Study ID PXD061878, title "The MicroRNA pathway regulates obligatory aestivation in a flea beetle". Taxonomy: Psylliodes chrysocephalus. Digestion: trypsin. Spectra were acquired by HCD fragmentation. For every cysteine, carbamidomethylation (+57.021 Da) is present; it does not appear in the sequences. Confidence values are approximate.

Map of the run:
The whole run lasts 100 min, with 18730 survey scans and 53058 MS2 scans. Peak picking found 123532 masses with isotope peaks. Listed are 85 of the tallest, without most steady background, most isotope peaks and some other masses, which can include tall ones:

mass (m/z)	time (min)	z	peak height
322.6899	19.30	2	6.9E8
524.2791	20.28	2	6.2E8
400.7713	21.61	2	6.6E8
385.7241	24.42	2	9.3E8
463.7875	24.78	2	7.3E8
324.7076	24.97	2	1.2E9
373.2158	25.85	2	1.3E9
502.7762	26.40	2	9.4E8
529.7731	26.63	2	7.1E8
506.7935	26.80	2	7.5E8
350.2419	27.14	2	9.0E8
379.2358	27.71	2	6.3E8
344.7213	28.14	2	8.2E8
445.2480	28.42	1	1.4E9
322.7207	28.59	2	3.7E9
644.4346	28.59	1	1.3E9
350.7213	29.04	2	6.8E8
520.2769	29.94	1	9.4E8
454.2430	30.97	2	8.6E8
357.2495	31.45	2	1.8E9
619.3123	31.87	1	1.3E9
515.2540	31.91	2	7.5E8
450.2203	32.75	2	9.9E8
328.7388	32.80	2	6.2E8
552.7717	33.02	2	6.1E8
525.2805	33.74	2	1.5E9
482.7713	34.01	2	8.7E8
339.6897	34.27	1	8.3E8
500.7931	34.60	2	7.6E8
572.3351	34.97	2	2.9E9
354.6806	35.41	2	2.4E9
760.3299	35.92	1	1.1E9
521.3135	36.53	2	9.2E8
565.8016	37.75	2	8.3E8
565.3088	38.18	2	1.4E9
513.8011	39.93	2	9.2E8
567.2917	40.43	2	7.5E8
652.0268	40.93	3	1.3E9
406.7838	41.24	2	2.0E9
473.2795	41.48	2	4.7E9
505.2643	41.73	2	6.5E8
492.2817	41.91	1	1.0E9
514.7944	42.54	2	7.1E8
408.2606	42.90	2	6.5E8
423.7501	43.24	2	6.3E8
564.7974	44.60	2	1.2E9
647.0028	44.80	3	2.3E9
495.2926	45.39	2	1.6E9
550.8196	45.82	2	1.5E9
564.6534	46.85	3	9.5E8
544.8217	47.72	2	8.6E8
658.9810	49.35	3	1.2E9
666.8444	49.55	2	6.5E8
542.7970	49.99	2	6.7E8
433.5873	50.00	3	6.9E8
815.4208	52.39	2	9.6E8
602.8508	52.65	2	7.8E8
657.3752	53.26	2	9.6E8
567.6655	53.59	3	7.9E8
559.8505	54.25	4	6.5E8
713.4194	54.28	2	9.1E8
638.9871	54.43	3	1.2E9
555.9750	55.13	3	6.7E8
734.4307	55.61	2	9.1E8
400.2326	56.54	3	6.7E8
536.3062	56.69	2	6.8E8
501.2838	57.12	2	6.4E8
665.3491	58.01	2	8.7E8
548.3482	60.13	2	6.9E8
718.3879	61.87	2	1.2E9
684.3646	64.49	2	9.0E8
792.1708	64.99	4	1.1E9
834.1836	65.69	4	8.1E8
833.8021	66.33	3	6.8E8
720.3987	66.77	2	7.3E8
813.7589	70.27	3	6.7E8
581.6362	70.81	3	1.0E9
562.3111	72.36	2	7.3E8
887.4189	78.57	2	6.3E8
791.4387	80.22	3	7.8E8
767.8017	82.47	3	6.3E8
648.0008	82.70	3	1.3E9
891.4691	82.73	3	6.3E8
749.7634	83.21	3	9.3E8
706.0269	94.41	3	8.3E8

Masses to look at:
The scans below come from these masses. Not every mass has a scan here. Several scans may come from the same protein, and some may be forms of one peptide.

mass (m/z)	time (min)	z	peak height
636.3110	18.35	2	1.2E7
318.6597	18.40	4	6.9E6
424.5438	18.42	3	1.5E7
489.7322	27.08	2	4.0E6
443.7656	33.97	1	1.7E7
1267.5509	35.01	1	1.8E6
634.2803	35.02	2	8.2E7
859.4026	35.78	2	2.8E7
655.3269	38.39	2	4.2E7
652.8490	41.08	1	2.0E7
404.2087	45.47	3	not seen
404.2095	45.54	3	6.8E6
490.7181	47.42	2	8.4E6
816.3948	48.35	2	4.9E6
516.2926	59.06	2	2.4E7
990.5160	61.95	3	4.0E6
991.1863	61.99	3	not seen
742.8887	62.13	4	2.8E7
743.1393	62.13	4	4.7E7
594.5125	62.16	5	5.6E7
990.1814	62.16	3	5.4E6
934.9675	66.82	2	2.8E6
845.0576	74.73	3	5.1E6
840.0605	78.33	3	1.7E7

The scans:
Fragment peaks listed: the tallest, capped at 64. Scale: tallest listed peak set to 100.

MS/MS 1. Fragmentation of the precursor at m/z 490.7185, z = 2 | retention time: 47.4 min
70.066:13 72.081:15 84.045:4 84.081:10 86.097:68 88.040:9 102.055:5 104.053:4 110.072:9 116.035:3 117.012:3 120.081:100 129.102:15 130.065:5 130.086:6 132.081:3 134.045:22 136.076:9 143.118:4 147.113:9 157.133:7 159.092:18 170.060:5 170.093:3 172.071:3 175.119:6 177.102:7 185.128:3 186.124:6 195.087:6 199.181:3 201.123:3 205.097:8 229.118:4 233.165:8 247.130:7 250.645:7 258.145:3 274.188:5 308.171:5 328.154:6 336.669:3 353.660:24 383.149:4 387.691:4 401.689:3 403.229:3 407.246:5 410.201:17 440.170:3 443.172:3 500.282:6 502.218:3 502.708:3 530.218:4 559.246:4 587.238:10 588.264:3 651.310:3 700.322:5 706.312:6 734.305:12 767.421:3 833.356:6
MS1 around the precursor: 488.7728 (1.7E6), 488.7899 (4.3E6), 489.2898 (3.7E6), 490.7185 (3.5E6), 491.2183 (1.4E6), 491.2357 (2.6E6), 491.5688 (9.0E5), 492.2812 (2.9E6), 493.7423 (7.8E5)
Ranking:
1. FGGMHGFLD (secure, 99%)
Protein: Glycoside hydrolase family protein 48 (PSYICH_LOCUS4914, A0A9P0CRY6)
Ions assigned:
134.045 → y1+ +D
247.130 → y2+ +L
833.356 → y8+
205.097 → b2+ +FG
530.218 → b5+ +GMH
587.238 → b6+ +G
734.305 → b7+ +F
116.035 → y1-H2O+
229.118 → y2-H2O+
177.102 → a2+
559.246 → a6+
706.312 → a7+
195.087 → internal HG
383.149 → internal GGMH
86.097 → immonium L/I
88.040 → immonium D
104.053 → immonium M
110.072 → immonium H
120.081 → immonium F

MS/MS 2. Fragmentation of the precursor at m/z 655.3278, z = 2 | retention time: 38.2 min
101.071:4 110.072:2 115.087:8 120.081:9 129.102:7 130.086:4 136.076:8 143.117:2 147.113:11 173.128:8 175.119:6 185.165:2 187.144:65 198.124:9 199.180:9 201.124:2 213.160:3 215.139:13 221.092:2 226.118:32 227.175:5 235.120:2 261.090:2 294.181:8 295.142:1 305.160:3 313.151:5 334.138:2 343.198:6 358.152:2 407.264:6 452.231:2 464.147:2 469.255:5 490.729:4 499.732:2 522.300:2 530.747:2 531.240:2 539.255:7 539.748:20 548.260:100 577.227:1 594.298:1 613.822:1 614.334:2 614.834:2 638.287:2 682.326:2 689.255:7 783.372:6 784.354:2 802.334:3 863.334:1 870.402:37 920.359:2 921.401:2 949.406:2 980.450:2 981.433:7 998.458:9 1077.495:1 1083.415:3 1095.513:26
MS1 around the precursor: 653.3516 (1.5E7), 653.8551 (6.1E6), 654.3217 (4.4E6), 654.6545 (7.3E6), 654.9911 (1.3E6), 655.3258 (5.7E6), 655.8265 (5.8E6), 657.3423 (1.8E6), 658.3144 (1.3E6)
Ranking:
1. TIPQSTCDLFK (secure, 99%)
Protein: Glycoside hydrolase family protein 48 (PSYICH_LOCUS4914, A0A9P0CRY6)
Ions assigned:
147.113 → y1+ +K
294.181 → y2+ +F
407.264 → y3+ +L
682.326 → y5+ +CD
783.372 → y6+ +T
870.402 → y7+ +S
998.458 → y8+ +Q
499.732 → y8++
1095.513 → y9+ +P
548.260 → y9++
215.139 → b2+ +TI
129.102 → y1-H2O+
130.086 → y1-NH3+
980.450 → y8-H2O+
981.433 → y8-NH3+
490.729 → y8-H2O++
1077.495 → y9-H2O+
539.255 → y9-H2O++
539.748 → y9-NH3++
187.144 → a2+
198.124 → internal PQ-CO
226.118 → internal PQ
295.142 → internal PQS-H2O
313.151 → internal PQS
464.147 → internal STCD
689.255 → internal PQSTCD
101.071 → immonium Q
120.081 → immonium F

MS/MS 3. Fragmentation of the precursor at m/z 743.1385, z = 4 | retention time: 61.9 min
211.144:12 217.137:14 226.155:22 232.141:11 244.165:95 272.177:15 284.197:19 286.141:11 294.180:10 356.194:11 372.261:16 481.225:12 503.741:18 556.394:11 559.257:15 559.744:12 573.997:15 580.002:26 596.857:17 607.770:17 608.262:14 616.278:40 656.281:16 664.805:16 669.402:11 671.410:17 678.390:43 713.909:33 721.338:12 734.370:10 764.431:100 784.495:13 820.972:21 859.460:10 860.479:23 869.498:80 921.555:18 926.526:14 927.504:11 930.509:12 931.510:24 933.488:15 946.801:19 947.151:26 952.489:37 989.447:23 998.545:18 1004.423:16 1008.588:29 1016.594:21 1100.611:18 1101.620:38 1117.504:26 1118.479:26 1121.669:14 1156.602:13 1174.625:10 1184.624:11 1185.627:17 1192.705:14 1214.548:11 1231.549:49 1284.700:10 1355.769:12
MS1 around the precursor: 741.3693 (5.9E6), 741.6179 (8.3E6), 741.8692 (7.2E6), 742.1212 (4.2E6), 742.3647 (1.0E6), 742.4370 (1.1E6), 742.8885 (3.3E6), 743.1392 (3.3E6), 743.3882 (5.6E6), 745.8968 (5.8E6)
Ranking:
1. IGDGAAHFGYQNPLTAYALSHIDALKPK at M+1 (secure, 99%)
Protein: Glycoside hydrolase family protein 48 (PSYICH_LOCUS4914, A0A9P0CRY6)
Ions assigned:
244.165 → y2+ +PK
372.261 → y3+ +K
671.410 → y6+ +DAL
784.495 → y7+ +I
921.555 → y8+ +H
1008.588 → y9+ +S
1121.669 → y10+ +L
1192.705 → y11+ +A
596.857 → y11++
1355.769 → y12+ +Y
678.390 → y12++
713.909 → y13++ +A
764.431 → y14++ +T
820.972 → y15++ +L
869.498 → y16++ +P
580.002 → y16+++
926.526 → y17++ +N
933.488 → y26+++
952.489 → y27+++ +G
286.141 → b3+ +IGD
989.447 → b10+
1117.504 → b11+ +Q
559.257 → b11++
1231.549 → b12+ +N
616.278 → b12++
664.805 → b13++ +P
226.155 → y2-H2O+
607.770 → b12-NH3++
211.144 → internal PL

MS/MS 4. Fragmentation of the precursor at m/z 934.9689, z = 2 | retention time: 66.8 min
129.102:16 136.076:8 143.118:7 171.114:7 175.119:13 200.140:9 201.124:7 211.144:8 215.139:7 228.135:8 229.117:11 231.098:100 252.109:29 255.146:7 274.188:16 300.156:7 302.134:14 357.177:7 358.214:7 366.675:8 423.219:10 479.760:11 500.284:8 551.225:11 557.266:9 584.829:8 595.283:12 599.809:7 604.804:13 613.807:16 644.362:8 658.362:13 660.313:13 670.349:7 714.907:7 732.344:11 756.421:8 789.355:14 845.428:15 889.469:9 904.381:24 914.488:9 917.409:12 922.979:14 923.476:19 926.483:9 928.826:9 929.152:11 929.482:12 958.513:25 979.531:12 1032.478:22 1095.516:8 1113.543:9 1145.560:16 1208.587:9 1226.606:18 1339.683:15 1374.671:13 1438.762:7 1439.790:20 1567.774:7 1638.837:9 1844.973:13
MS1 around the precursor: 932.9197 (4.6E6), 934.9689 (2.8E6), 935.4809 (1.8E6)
Ranking:
1. EGIPYHSVETLIVEAPD (probable, 90%)
Protein: Glycoside hydrolase family protein 48 (PSYICH_LOCUS4914, A0A9P0CRY6)
Ions assigned:
231.098 → y2+ +PD
302.134 → y3+ +A
756.421 → y7+
300.156 → b3+ +EGI
557.266 → b10++
1226.606 → b11+ +L
613.807 → b11++
1339.683 → b12+ +I
670.349 → b12++
1438.762 → b13+ +V
1638.837 → b15+ +EA
1095.516 → b10-H2O+
1208.587 → b11-H2O+
604.804 → b11-H2O++
136.076 → immonium Y

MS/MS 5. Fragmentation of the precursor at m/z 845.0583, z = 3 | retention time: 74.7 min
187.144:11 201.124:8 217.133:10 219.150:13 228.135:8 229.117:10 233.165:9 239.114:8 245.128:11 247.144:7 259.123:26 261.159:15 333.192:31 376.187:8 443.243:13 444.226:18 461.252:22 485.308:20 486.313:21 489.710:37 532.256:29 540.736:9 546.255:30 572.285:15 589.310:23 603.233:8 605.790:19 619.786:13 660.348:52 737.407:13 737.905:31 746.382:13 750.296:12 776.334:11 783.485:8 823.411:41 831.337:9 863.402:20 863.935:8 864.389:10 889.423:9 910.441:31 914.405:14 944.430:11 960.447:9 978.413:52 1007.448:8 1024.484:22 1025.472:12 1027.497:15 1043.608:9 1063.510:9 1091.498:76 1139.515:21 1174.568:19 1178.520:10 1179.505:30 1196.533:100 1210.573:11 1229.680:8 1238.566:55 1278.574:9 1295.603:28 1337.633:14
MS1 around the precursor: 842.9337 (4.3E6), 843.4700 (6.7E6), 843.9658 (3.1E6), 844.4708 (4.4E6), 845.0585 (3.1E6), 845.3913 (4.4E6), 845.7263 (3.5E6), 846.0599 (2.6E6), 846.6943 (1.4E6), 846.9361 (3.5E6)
Ranking:
1. FGGM(+15.99)HGFLDLFVGDNSYAQQWK (secure, 98%)
Protein: Glycoside hydrolase family protein 48 (PSYICH_LOCUS4914, A0A9P0CRY6)
Ions assigned:
333.192 → y2+ +WK
461.252 → y3+ +Q
589.310 → y4+ +Q
660.348 → y5+ +A
823.411 → y6+ +Y
910.441 → y7+ +S
1024.484 → y8+ +N
1139.515 → y9+ +D
1196.533 → y10+ +G
1295.603 → y11+ +V
603.233 → b6+
750.296 → b7+ +F
978.413 → b9+ +LD
489.710 → b9++
1091.498 → b10+ +L
546.255 → b10++
1238.566 → b11+ +F
619.786 → b11++
1337.633 → b12+ +V
443.243 → y3-H2O+
444.226 → y3-NH3+
572.285 → y4-NH3+
1178.520 → y10-H2O+
1179.505 → y10-NH3+
1278.574 → y11-NH3+
1027.497 → b10-CH4SO+
1174.568 → b11-CH4SO+
1210.573 → a11+
201.124 → internal LD-CO
219.150 → internal FV-CO
229.117 → internal LD
233.165 → internal FL-CO
247.144 → internal FV
261.159 → internal FL
376.187 → internal FLD

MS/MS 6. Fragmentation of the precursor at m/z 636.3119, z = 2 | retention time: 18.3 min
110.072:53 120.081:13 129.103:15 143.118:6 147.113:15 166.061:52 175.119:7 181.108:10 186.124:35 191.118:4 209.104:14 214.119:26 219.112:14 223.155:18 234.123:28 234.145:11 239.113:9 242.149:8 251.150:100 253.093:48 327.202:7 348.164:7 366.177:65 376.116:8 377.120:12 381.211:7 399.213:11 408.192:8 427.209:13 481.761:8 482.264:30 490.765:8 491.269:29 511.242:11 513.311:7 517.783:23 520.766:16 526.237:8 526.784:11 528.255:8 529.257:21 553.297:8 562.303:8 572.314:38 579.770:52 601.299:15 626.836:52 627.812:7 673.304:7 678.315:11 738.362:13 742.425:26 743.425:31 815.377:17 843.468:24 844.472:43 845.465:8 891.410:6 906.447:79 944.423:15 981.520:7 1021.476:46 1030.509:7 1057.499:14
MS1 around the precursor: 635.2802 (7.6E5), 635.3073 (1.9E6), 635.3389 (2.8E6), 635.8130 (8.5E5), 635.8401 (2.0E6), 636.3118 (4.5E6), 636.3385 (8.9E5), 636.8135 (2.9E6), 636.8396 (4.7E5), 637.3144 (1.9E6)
Ranking:
1. IHDPAHGYFSK (secure, 99%)
Protein: Glycoside hydrolase family protein 48 (PSYICH_LOCUS4914, A0A9P0CRY6)
Ions assigned:
147.113 → y1+ +K
234.145 → y2+ +S
381.211 → y3+ +F
601.299 → y5+ +GY
738.362 → y6+ +H
906.447 → y8+ +PA
1021.476 → y9+ +D
511.242 → y9++
579.770 → y10++ +H
251.150 → b2+ +IH
366.177 → b3+ +D
891.410 → b8+
129.103 → y1-H2O+
348.164 → b3-H2O+
223.155 → a2+
526.237 → internal PAHGY
110.072 → immonium H
120.081 → immonium F

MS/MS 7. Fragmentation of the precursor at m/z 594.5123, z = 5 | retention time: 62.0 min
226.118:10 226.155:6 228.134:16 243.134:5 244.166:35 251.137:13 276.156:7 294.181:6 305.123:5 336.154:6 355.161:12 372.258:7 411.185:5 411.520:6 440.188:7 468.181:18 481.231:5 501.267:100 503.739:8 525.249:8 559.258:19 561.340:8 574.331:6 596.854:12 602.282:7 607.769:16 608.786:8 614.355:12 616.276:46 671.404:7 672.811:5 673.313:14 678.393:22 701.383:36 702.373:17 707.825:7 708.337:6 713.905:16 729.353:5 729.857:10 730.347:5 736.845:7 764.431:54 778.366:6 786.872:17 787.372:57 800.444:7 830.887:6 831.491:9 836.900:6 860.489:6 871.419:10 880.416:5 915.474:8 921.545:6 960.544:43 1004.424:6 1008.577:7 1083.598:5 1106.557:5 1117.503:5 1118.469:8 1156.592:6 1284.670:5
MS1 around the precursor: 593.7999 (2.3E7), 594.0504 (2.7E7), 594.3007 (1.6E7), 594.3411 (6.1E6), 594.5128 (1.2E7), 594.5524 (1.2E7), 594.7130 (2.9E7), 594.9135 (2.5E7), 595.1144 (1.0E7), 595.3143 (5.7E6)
Ranking:
1. IGDGAAHFGYQNPLTAYALSHIDALKPK (probable, 90%)
Protein: Glycoside hydrolase family protein 48 (PSYICH_LOCUS4914, A0A9P0CRY6)
Ions assigned:
244.166 → y2+ +PK
372.258 → y3+ +K
671.404 → y6+ +DAL
921.545 → y8+ +HI
1008.577 → y9+ +S
561.340 → y10++ +L
596.854 → y11++ +A
678.393 → y12++ +Y
713.905 → y13++ +A
764.431 → y14++ +T
1117.503 → b11+
559.258 → b11++
616.276 → b12++ +N
226.155 → y2-H2O+
860.489 → y16-H2O++
607.769 → b12-NH3++
880.416 → b17-NH3++
336.154 → internal TAY

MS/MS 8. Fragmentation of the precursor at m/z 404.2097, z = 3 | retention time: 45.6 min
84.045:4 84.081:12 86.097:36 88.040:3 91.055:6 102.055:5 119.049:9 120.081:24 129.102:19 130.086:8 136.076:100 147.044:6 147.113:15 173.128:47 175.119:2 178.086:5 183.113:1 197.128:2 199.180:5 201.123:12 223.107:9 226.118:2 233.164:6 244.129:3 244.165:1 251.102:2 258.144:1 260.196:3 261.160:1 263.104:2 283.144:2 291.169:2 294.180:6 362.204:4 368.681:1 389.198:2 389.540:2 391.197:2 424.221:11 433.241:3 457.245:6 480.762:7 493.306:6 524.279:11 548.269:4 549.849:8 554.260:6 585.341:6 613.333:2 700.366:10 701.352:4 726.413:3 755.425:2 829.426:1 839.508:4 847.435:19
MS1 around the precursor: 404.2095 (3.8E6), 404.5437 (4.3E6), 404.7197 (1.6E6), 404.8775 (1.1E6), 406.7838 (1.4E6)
Ranking:
1. YSLFDKYFK (secure, 99%)
Protein: Glycoside hydrolase family protein 48 (PSYICH_LOCUS4914, A0A9P0CRY6)
Ions assigned:
147.113 → y1+ +K
294.180 → y2+ +F
457.245 → y3+ +Y
585.341 → y4+ +K
700.366 → y5+ +D
847.435 → y6+ +F
424.221 → y6++
480.762 → y7++ +L
524.279 → y8++ +S
251.102 → b2+ +YS
129.102 → y1-H2O+
130.086 → y1-NH3+
829.426 → y6-H2O+
223.107 → a2+
173.128 → internal SL-CO
183.113 → internal SL-H2O
201.123 → internal SL
233.164 → internal LF-CO
244.129 → internal DK
261.160 → internal LF
263.104 → internal FD
391.197 → internal FDK
554.260 → internal FDKY
84.081 → immonium K-NH3
86.097 → immonium L/I
88.040 → immonium D
120.081 → immonium F
136.076 → immonium Y

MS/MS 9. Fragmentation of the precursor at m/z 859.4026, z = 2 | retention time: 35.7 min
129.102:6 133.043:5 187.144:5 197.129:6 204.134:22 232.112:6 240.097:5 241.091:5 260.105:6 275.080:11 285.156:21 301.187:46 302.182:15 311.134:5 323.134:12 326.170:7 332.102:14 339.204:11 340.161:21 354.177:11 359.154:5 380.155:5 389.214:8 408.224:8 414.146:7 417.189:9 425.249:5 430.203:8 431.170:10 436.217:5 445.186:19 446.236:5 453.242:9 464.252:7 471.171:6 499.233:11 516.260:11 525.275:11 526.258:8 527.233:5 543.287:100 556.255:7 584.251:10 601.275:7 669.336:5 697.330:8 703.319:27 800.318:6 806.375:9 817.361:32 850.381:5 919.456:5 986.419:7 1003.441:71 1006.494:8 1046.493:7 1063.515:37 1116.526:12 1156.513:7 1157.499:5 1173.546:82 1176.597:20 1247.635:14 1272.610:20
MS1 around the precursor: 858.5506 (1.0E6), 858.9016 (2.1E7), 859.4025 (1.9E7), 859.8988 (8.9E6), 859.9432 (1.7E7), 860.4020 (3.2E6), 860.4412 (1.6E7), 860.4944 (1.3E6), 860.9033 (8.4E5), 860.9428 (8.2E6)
Ranking:
1. IGNCVGIWNCPGGQGK at M+1 (secure, 99%)
Protein: Glycoside hydrolase family protein 48 (PSYICH_LOCUS4914, A0A9P0CRY6)
Ions assigned:
204.134 → y2+ +GK
389.214 → y4+ +GQ
446.236 → y5+ +G
543.287 → y6+ +P
703.319 → y7+ +C
817.361 → y8+ +N
1003.441 → y9+ +W
1116.526 → y10+ +I
1173.546 → y11+ +G
1272.610 → y12+ +V
285.156 → b3+ +IGN
445.186 → b4+ +C
601.275 → b6+ +VG
129.102 → y1-H2O+
526.258 → y6-NH3+
986.419 → y9-NH3+
527.233 → b5-NH3+
584.251 → b6-NH3+
697.330 → b7-NH3+
417.189 → a4+
850.381 → precursor-NH3++
232.112 → internal CV-CO
260.105 → internal CV
275.080 → internal NC
332.102 → internal GNC
340.161 → internal PGGQ
431.170 → internal GNCV
133.043 → immonium C(cam)

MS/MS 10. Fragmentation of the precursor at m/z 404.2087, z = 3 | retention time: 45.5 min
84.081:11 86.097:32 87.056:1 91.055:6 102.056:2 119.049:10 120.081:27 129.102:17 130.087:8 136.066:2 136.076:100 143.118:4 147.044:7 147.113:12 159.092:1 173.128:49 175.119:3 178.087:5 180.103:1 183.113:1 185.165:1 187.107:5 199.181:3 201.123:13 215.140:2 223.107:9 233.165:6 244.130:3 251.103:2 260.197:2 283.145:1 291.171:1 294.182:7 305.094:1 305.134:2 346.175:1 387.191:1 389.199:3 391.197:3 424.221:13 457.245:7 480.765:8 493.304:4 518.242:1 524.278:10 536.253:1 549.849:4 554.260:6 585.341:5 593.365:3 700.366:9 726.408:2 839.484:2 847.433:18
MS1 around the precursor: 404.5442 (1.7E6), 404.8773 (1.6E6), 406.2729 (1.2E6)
The same precursor as scan 8 and at about the same time. Recurring here: scan 8's y2+, y3+, y4+, y5+, y6+, y6++, y7++ and y8++.
Ranking:
1. YSLFDKYFK (secure, 99%)
Protein: Glycoside hydrolase family protein 48 (PSYICH_LOCUS4914, A0A9P0CRY6)
Ions assigned:
147.113 → y1+ +K
294.182 → y2+ +F
457.245 → y3+ +Y
585.341 → y4+ +K
700.366 → y5+ +D
847.433 → y6+ +F
424.221 → y6++
480.765 → y7++ +L
524.278 → y8++ +S
251.103 → b2+ +YS
129.102 → y1-H2O+
130.087 → y1-NH3+
346.175 → b3-H2O+
223.107 → a2+
173.128 → internal SL-CO
183.113 → internal SL-H2O
201.123 → internal SL
244.130 → internal DK
391.197 → internal FDK
554.260 → internal FDKY
84.081 → immonium K-NH3
86.097 → immonium L/I
120.081 → immonium F
136.076 → immonium Y

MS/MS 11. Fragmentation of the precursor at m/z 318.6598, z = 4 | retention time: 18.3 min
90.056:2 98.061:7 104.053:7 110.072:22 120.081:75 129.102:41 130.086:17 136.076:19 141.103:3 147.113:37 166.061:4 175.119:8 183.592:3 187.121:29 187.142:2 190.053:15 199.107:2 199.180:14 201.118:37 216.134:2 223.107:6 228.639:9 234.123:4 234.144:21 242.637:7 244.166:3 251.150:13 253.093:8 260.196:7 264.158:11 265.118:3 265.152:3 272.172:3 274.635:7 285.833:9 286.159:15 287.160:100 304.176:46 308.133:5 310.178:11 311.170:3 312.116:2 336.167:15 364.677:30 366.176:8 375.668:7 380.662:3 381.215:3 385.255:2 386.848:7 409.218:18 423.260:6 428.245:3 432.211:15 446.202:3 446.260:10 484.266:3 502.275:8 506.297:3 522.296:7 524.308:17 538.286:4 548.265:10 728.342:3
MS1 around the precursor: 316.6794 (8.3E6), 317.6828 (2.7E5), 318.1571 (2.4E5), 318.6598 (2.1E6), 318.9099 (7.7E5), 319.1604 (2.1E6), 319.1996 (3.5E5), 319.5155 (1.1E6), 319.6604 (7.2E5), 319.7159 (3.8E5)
The same neutral mass as scan 6, in a different charge state and at about the same time. Recurring here: that scan's b2+, b3+, y1+, y2+ and y3+.
Ranking:
1. IHDPAHGYFSK (secure, 99%)
Protein: Glycoside hydrolase family protein 48 (PSYICH_LOCUS4914, A0A9P0CRY6)
Ions assigned:
147.113 → y1+ +K
234.144 → y2+ +S
381.215 → y3+ +F
386.848 → y10+++
251.150 → b2+ +IH
366.176 → b3+ +D
183.592 → b3++
336.167 → b6++ +PAH
728.342 → b7+ +G
364.677 → b7++
129.102 → y1-H2O+
130.086 → y1-NH3+
216.134 → y2-H2O+
110.072 → immonium H
120.081 → immonium F
136.076 → immonium Y

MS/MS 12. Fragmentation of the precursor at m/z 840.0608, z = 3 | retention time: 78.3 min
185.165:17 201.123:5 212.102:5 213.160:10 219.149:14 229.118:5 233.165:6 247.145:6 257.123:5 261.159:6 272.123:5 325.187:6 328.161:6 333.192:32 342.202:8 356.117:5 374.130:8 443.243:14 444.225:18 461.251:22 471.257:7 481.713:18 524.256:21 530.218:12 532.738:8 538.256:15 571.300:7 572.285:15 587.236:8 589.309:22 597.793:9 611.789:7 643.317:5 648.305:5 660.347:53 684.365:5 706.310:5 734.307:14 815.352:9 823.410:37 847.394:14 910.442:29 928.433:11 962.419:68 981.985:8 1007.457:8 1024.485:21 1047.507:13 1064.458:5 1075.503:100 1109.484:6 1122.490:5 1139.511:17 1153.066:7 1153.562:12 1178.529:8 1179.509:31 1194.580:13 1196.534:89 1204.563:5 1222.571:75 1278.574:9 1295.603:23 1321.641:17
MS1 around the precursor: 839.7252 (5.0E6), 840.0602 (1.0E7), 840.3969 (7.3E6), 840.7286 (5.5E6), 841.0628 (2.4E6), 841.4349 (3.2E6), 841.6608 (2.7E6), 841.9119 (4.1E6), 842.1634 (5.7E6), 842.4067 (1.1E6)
Ranking:
1. FGGMHGFLDLFVGDNSYAQQWK at M+1 (secure, 99%)
Protein: Glycoside hydrolase family protein 48 (PSYICH_LOCUS4914, A0A9P0CRY6)
Ions assigned:
333.192 → y2+ +WK
461.251 → y3+ +Q
589.309 → y4+ +Q
660.347 → y5+ +A
823.410 → y6+ +Y
910.442 → y7+ +S
1024.485 → y8+ +N
1139.511 → y9+ +D
1196.534 → y10+ +G
1295.603 → y11+ +V
648.305 → y11++
530.218 → b5+
587.236 → b6+ +G
734.307 → b7+ +F
847.394 → b8+ +L
962.419 → b9+ +D
481.713 → b9++
1075.503 → b10+ +L
538.256 → b10++
1222.571 → b11+ +F
611.789 → b11++
1321.641 → b12+ +V
443.243 → y3-H2O+
444.225 → y3-NH3+
571.300 → y4-H2O+
572.285 → y4-NH3+
643.317 → y5-NH3+
1007.457 → y8-NH3+
1122.490 → y9-NH3+
1178.529 → y10-H2O+
1179.509 → y10-NH3+
1278.574 → y11-NH3+
1204.563 → b11-H2O+
706.310 → a7+
1047.507 → a10+
1194.580 → a11+
201.123 → internal LD-CO
219.149 → internal FV-CO
229.118 → internal LD
233.165 → internal FL-CO
247.145 → internal FV
257.123 → internal QQ
261.159 → internal FL
272.123 → internal VGD
328.161 → internal AQQ
342.202 → internal LDL
374.130 → internal GDNS

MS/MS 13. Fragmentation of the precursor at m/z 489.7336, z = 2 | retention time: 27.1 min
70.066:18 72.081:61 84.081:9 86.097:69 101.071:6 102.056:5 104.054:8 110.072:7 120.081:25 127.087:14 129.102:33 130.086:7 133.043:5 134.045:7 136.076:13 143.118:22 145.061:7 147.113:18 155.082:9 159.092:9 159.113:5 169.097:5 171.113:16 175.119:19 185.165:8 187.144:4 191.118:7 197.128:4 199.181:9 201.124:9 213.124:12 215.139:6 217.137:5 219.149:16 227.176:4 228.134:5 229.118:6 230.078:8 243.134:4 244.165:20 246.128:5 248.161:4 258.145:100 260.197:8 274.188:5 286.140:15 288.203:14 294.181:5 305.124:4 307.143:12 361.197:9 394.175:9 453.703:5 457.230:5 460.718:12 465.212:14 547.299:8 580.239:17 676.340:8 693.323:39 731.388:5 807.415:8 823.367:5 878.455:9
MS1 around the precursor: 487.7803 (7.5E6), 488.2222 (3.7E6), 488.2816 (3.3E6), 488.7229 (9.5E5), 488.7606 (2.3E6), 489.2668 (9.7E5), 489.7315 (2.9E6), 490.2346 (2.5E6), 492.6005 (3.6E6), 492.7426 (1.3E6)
Ranking:
1. GPM(+15.99)ESVWR at M+1 (probable, 85%)
Protein: Glycoside hydrolase family protein 48 (PSYICH_LOCUS4914, A0A9P0CRY6)
Ions assigned:
175.119 → y1+ +R
361.197 → y2+ +W
547.299 → y4+ +SV
676.340 → y5+ +E
823.367 → y6+ +M(+15.99)
460.718 → y7++ +P
155.082 → b2+ +GP
127.087 → a2+
457.230 → precursor-CH4SO++
70.066 → immonium P
72.081 → immonium V
102.056 → immonium E
104.054 → immonium M
159.092 → immonium W

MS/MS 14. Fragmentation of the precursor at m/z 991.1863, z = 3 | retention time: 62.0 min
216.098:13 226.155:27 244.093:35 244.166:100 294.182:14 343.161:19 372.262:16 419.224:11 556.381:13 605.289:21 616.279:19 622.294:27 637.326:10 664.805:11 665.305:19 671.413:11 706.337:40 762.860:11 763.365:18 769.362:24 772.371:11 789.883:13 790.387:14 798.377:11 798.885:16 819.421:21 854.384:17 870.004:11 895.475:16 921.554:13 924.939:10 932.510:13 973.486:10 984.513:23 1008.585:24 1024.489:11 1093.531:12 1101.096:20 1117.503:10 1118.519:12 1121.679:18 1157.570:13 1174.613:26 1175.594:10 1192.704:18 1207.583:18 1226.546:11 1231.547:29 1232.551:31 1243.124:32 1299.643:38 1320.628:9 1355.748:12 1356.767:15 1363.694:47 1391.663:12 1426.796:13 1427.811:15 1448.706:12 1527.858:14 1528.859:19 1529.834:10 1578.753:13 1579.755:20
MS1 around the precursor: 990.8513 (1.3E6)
Ranking:
1. IGDGAAHFGYQNPLTAYALSHIDALKPK at M+3 (secure, 98%)
Protein: Glycoside hydrolase family protein 48 (PSYICH_LOCUS4914, A0A9P0CRY6)
Ions assigned:
244.166 → y2+ +PK
372.262 → y3+ +K
556.381 → y5+ +AL
671.413 → y6+ +D
921.554 → y8+ +HI
1008.585 → y9+ +S
1121.679 → y10+ +L
1192.704 → y11+ +A
1426.796 → y13+ +AY
1527.858 → y14+ +T
343.161 → b4+
622.294 → b7+ +AAH
769.362 → b8+ +F
1117.503 → b11+ +GYQ
1231.547 → b12+ +N
616.279 → b12++
664.805 → b13++ +P
1024.489 → b20++
226.155 → y2-H2O+
762.860 → b15-H2O++
763.365 → b15-NH3++
798.377 → b16-H2O++
798.885 → b16-NH3++
984.513 → precursor-NH3+++
244.093 → internal DGA
665.305 → b13++ 13C
1232.551 → b12+ 13C
1427.811 → y13+ 13C
1528.859 → y14+ 13C

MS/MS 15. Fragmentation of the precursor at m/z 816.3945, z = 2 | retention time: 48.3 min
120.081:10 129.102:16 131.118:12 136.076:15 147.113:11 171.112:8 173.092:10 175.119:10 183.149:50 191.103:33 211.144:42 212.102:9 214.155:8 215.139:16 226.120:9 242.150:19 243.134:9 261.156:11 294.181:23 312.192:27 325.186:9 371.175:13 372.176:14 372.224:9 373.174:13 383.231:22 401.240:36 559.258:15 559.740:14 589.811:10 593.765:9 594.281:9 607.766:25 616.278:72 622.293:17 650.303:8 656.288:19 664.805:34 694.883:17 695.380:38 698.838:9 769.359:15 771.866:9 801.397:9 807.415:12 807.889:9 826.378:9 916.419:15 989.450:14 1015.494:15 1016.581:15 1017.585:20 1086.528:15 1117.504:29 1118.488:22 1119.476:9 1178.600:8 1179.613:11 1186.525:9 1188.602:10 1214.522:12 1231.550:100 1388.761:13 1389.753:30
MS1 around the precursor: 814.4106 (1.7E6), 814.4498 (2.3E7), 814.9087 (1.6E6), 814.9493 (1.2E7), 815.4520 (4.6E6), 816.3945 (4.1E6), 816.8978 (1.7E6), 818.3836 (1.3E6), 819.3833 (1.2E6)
Against scan 7, this peptide measures about 1336.75 Da lighter. Shared peaks include that scan's b11+, b11++ and b12++.
Ranking:
1. IGDGAAHFGYQNPLTA (secure, 99%)
Protein: Glycoside hydrolase family protein 48 (PSYICH_LOCUS4914, A0A9P0CRY6)
Ions assigned:
191.103 → y2+ +TA
401.240 → y4+ +PL
171.112 → b2+ +IG
622.293 → b7+
769.359 → b8+ +F
826.378 → b9+ +G
989.450 → b10+ +Y
1117.504 → b11+ +Q
559.258 → b11++
1231.550 → b12+ +N
616.278 → b12++
664.805 → b13++ +P
771.866 → b15++ +LT
173.092 → y2-H2O+
383.231 → y4-H2O+
1214.522 → b12-NH3+
607.766 → b12-NH3++
656.288 → b13-NH3++
183.149 → internal PL-CO
211.144 → internal PL
212.102 → internal NP
215.139 → internal LT
294.181 → internal PLT-H2O
312.192 → internal PLT
325.186 → internal NPL
120.081 → immonium F
136.076 → immonium Y

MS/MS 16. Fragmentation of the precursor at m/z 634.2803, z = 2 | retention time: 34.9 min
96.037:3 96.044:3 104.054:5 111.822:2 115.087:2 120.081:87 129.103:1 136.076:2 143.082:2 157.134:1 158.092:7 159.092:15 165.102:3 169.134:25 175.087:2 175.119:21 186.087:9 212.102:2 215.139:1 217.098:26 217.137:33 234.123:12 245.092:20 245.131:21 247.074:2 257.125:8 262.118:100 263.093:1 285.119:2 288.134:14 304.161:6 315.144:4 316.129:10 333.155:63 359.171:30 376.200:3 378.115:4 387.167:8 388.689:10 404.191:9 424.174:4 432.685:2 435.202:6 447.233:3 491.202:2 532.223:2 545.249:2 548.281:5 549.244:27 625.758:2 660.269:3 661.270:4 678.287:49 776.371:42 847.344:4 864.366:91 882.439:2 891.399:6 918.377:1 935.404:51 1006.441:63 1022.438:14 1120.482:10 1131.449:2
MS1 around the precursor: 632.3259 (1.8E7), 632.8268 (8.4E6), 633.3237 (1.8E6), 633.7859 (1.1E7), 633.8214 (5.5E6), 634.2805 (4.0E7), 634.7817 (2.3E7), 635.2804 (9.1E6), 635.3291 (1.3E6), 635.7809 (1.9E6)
Ranking:
1. FNAAWENMER (secure, 99%)
Protein: Glycoside hydrolase family protein 48 (PSYICH_LOCUS4914, A0A9P0CRY6)
Ions assigned:
175.119 → y1+ +R
304.161 → y2+ +E
435.202 → y3+ +M
549.244 → y4+ +N
678.287 → y5+ +E
864.366 → y6+ +W
432.685 → y6++
935.404 → y7+ +A
1006.441 → y8+ +A
1120.482 → y9+ +N
262.118 → b2+ +FN
333.155 → b3+ +A
404.191 → b4+ +A
158.092 → y1-NH3+
532.223 → y4-NH3+
847.344 → y6-NH3+
424.174 → y6-NH3++
918.377 → y7-NH3+
245.092 → b2-NH3+
315.144 → b3-H2O+
316.129 → b3-NH3+
387.167 → b4-NH3+
234.123 → a2+
376.200 → a4+
115.087 → internal AA-CO
143.082 → internal AA
186.087 → internal NA
257.125 → internal NAA
104.054 → immonium M
120.081 → immonium F
159.092 → immonium W
Further peaks fit a co-eluting peptide: LMMDPMTGTNR (2+), giving b2+ 245.131, y4+ 447.233, b4+ 491.202, y5+ 548.281, y7+ 776.371, y8+ 891.399, y9+ 1022.438

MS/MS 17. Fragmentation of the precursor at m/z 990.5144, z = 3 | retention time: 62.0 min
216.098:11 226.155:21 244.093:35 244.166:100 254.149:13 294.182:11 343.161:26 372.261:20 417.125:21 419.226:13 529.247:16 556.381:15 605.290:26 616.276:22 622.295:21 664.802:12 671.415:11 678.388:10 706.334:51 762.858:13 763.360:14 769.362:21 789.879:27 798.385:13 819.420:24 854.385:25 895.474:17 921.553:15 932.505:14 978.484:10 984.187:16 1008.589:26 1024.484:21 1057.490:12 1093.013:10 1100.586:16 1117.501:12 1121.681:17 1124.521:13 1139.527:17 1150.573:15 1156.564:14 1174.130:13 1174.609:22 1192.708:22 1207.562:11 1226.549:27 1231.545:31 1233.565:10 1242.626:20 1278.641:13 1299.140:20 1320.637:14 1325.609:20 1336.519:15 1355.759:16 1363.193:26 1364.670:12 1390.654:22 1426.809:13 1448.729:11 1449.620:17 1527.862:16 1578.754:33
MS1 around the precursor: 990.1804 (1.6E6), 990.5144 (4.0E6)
Ranking:
1. IGDGAAHFGYQNPLTAYALSHIDALKPK at M+1 (secure, 99%)
Protein: Glycoside hydrolase family protein 48 (PSYICH_LOCUS4914, A0A9P0CRY6)
Ions assigned:
244.166 → y2+ +PK
372.261 → y3+ +K
556.381 → y5+ +AL
671.415 → y6+ +D
921.553 → y8+ +HI
1008.589 → y9+ +S
1121.681 → y10+ +L
1192.708 → y11+ +A
1355.759 → y12+ +Y
678.388 → y12++
1426.809 → y13+ +A
1527.862 → y14+ +T
1100.586 → y20++
1174.130 → y21++ +F
343.161 → b4+
622.295 → b7+ +AAH
769.362 → b8+ +F
1117.501 → b11+ +GYQ
1231.545 → b12+ +N
616.276 → b12++
664.802 → b13++ +P
1024.484 → b20++
1093.013 → b21++ +H
1299.140 → b25++
1363.193 → b26++ +K
226.155 → y2-H2O+
762.858 → b15-H2O++
763.360 → b15-NH3++
798.385 → b16-H2O++
984.187 → precursor-H2O+++
244.093 → internal DGA
419.226 → internal AYAL

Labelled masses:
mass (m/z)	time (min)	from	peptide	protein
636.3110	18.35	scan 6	IHDPAHGYFSK	Glycoside hydrolase family protein 48 (A0A9P0CRY6)
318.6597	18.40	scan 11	IHDPAHGYFSK	Glycoside hydrolase family protein 48 (A0A9P0CRY6)
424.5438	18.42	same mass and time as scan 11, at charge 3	IHDPAHGYFSK	Glycoside hydrolase family protein 48 (A0A9P0CRY6)
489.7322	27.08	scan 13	GPM(+15.99)ESVWR at M+1	Glycoside hydrolase family protein 48 (A0A9P0CRY6)
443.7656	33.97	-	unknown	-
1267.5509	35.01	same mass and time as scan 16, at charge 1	FNAAWENMER	Glycoside hydrolase family protein 48 (A0A9P0CRY6)
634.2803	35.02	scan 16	FNAAWENMER	Glycoside hydrolase family protein 48 (A0A9P0CRY6)
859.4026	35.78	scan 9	IGNCVGIWNCPGGQGK at M+1	Glycoside hydrolase family protein 48 (A0A9P0CRY6)
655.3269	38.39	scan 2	TIPQSTCDLFK	Glycoside hydrolase family protein 48 (A0A9P0CRY6)
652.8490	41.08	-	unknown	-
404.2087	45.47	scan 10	YSLFDKYFK	Glycoside hydrolase family protein 48 (A0A9P0CRY6)
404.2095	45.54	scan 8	YSLFDKYFK	Glycoside hydrolase family protein 48 (A0A9P0CRY6)
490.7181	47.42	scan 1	FGGMHGFLD	Glycoside hydrolase family protein 48 (A0A9P0CRY6)
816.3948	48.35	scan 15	IGDGAAHFGYQNPLTA	Glycoside hydrolase family protein 48 (A0A9P0CRY6)
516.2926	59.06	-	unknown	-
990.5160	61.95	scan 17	IGDGAAHFGYQNPLTAYALSHIDALKPK at M+1	Glycoside hydrolase family protein 48 (A0A9P0CRY6)
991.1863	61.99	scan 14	IGDGAAHFGYQNPLTAYALSHIDALKPK at M+3	Glycoside hydrolase family protein 48 (A0A9P0CRY6)
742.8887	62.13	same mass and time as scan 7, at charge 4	IGDGAAHFGYQNPLTAYALSHIDALKPK	Glycoside hydrolase family protein 48 (A0A9P0CRY6)
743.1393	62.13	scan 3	IGDGAAHFGYQNPLTAYALSHIDALKPK at M+1	Glycoside hydrolase family protein 48 (A0A9P0CRY6)
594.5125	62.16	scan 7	IGDGAAHFGYQNPLTAYALSHIDALKPK	Glycoside hydrolase family protein 48 (A0A9P0CRY6)
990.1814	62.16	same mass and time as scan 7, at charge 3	IGDGAAHFGYQNPLTAYALSHIDALKPK	Glycoside hydrolase family protein 48 (A0A9P0CRY6)
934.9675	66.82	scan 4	EGIPYHSVETLIVEAPD	Glycoside hydrolase family protein 48 (A0A9P0CRY6)
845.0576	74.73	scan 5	FGGM(+15.99)HGFLDLFVGDNSYAQQWK	Glycoside hydrolase family protein 48 (A0A9P0CRY6)
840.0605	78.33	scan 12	FGGMHGFLDLFVGDNSYAQQWK at M+1	Glycoside hydrolase family protein 48 (A0A9P0CRY6)

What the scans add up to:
- Scans 1, 2, 3, 4, 5, 6, 7, 8, 9, 10, 11, 12, 13, 14, 15, 16 and 17: 11 peptides of Glycoside hydrolase family protein 48 (PSYICH_LOCUS4914, A0A9P0CRY6). These scans cover residues 34-61, 91-100, 202-242, 289-297, 299-314 and 339-366 of its 642 residues.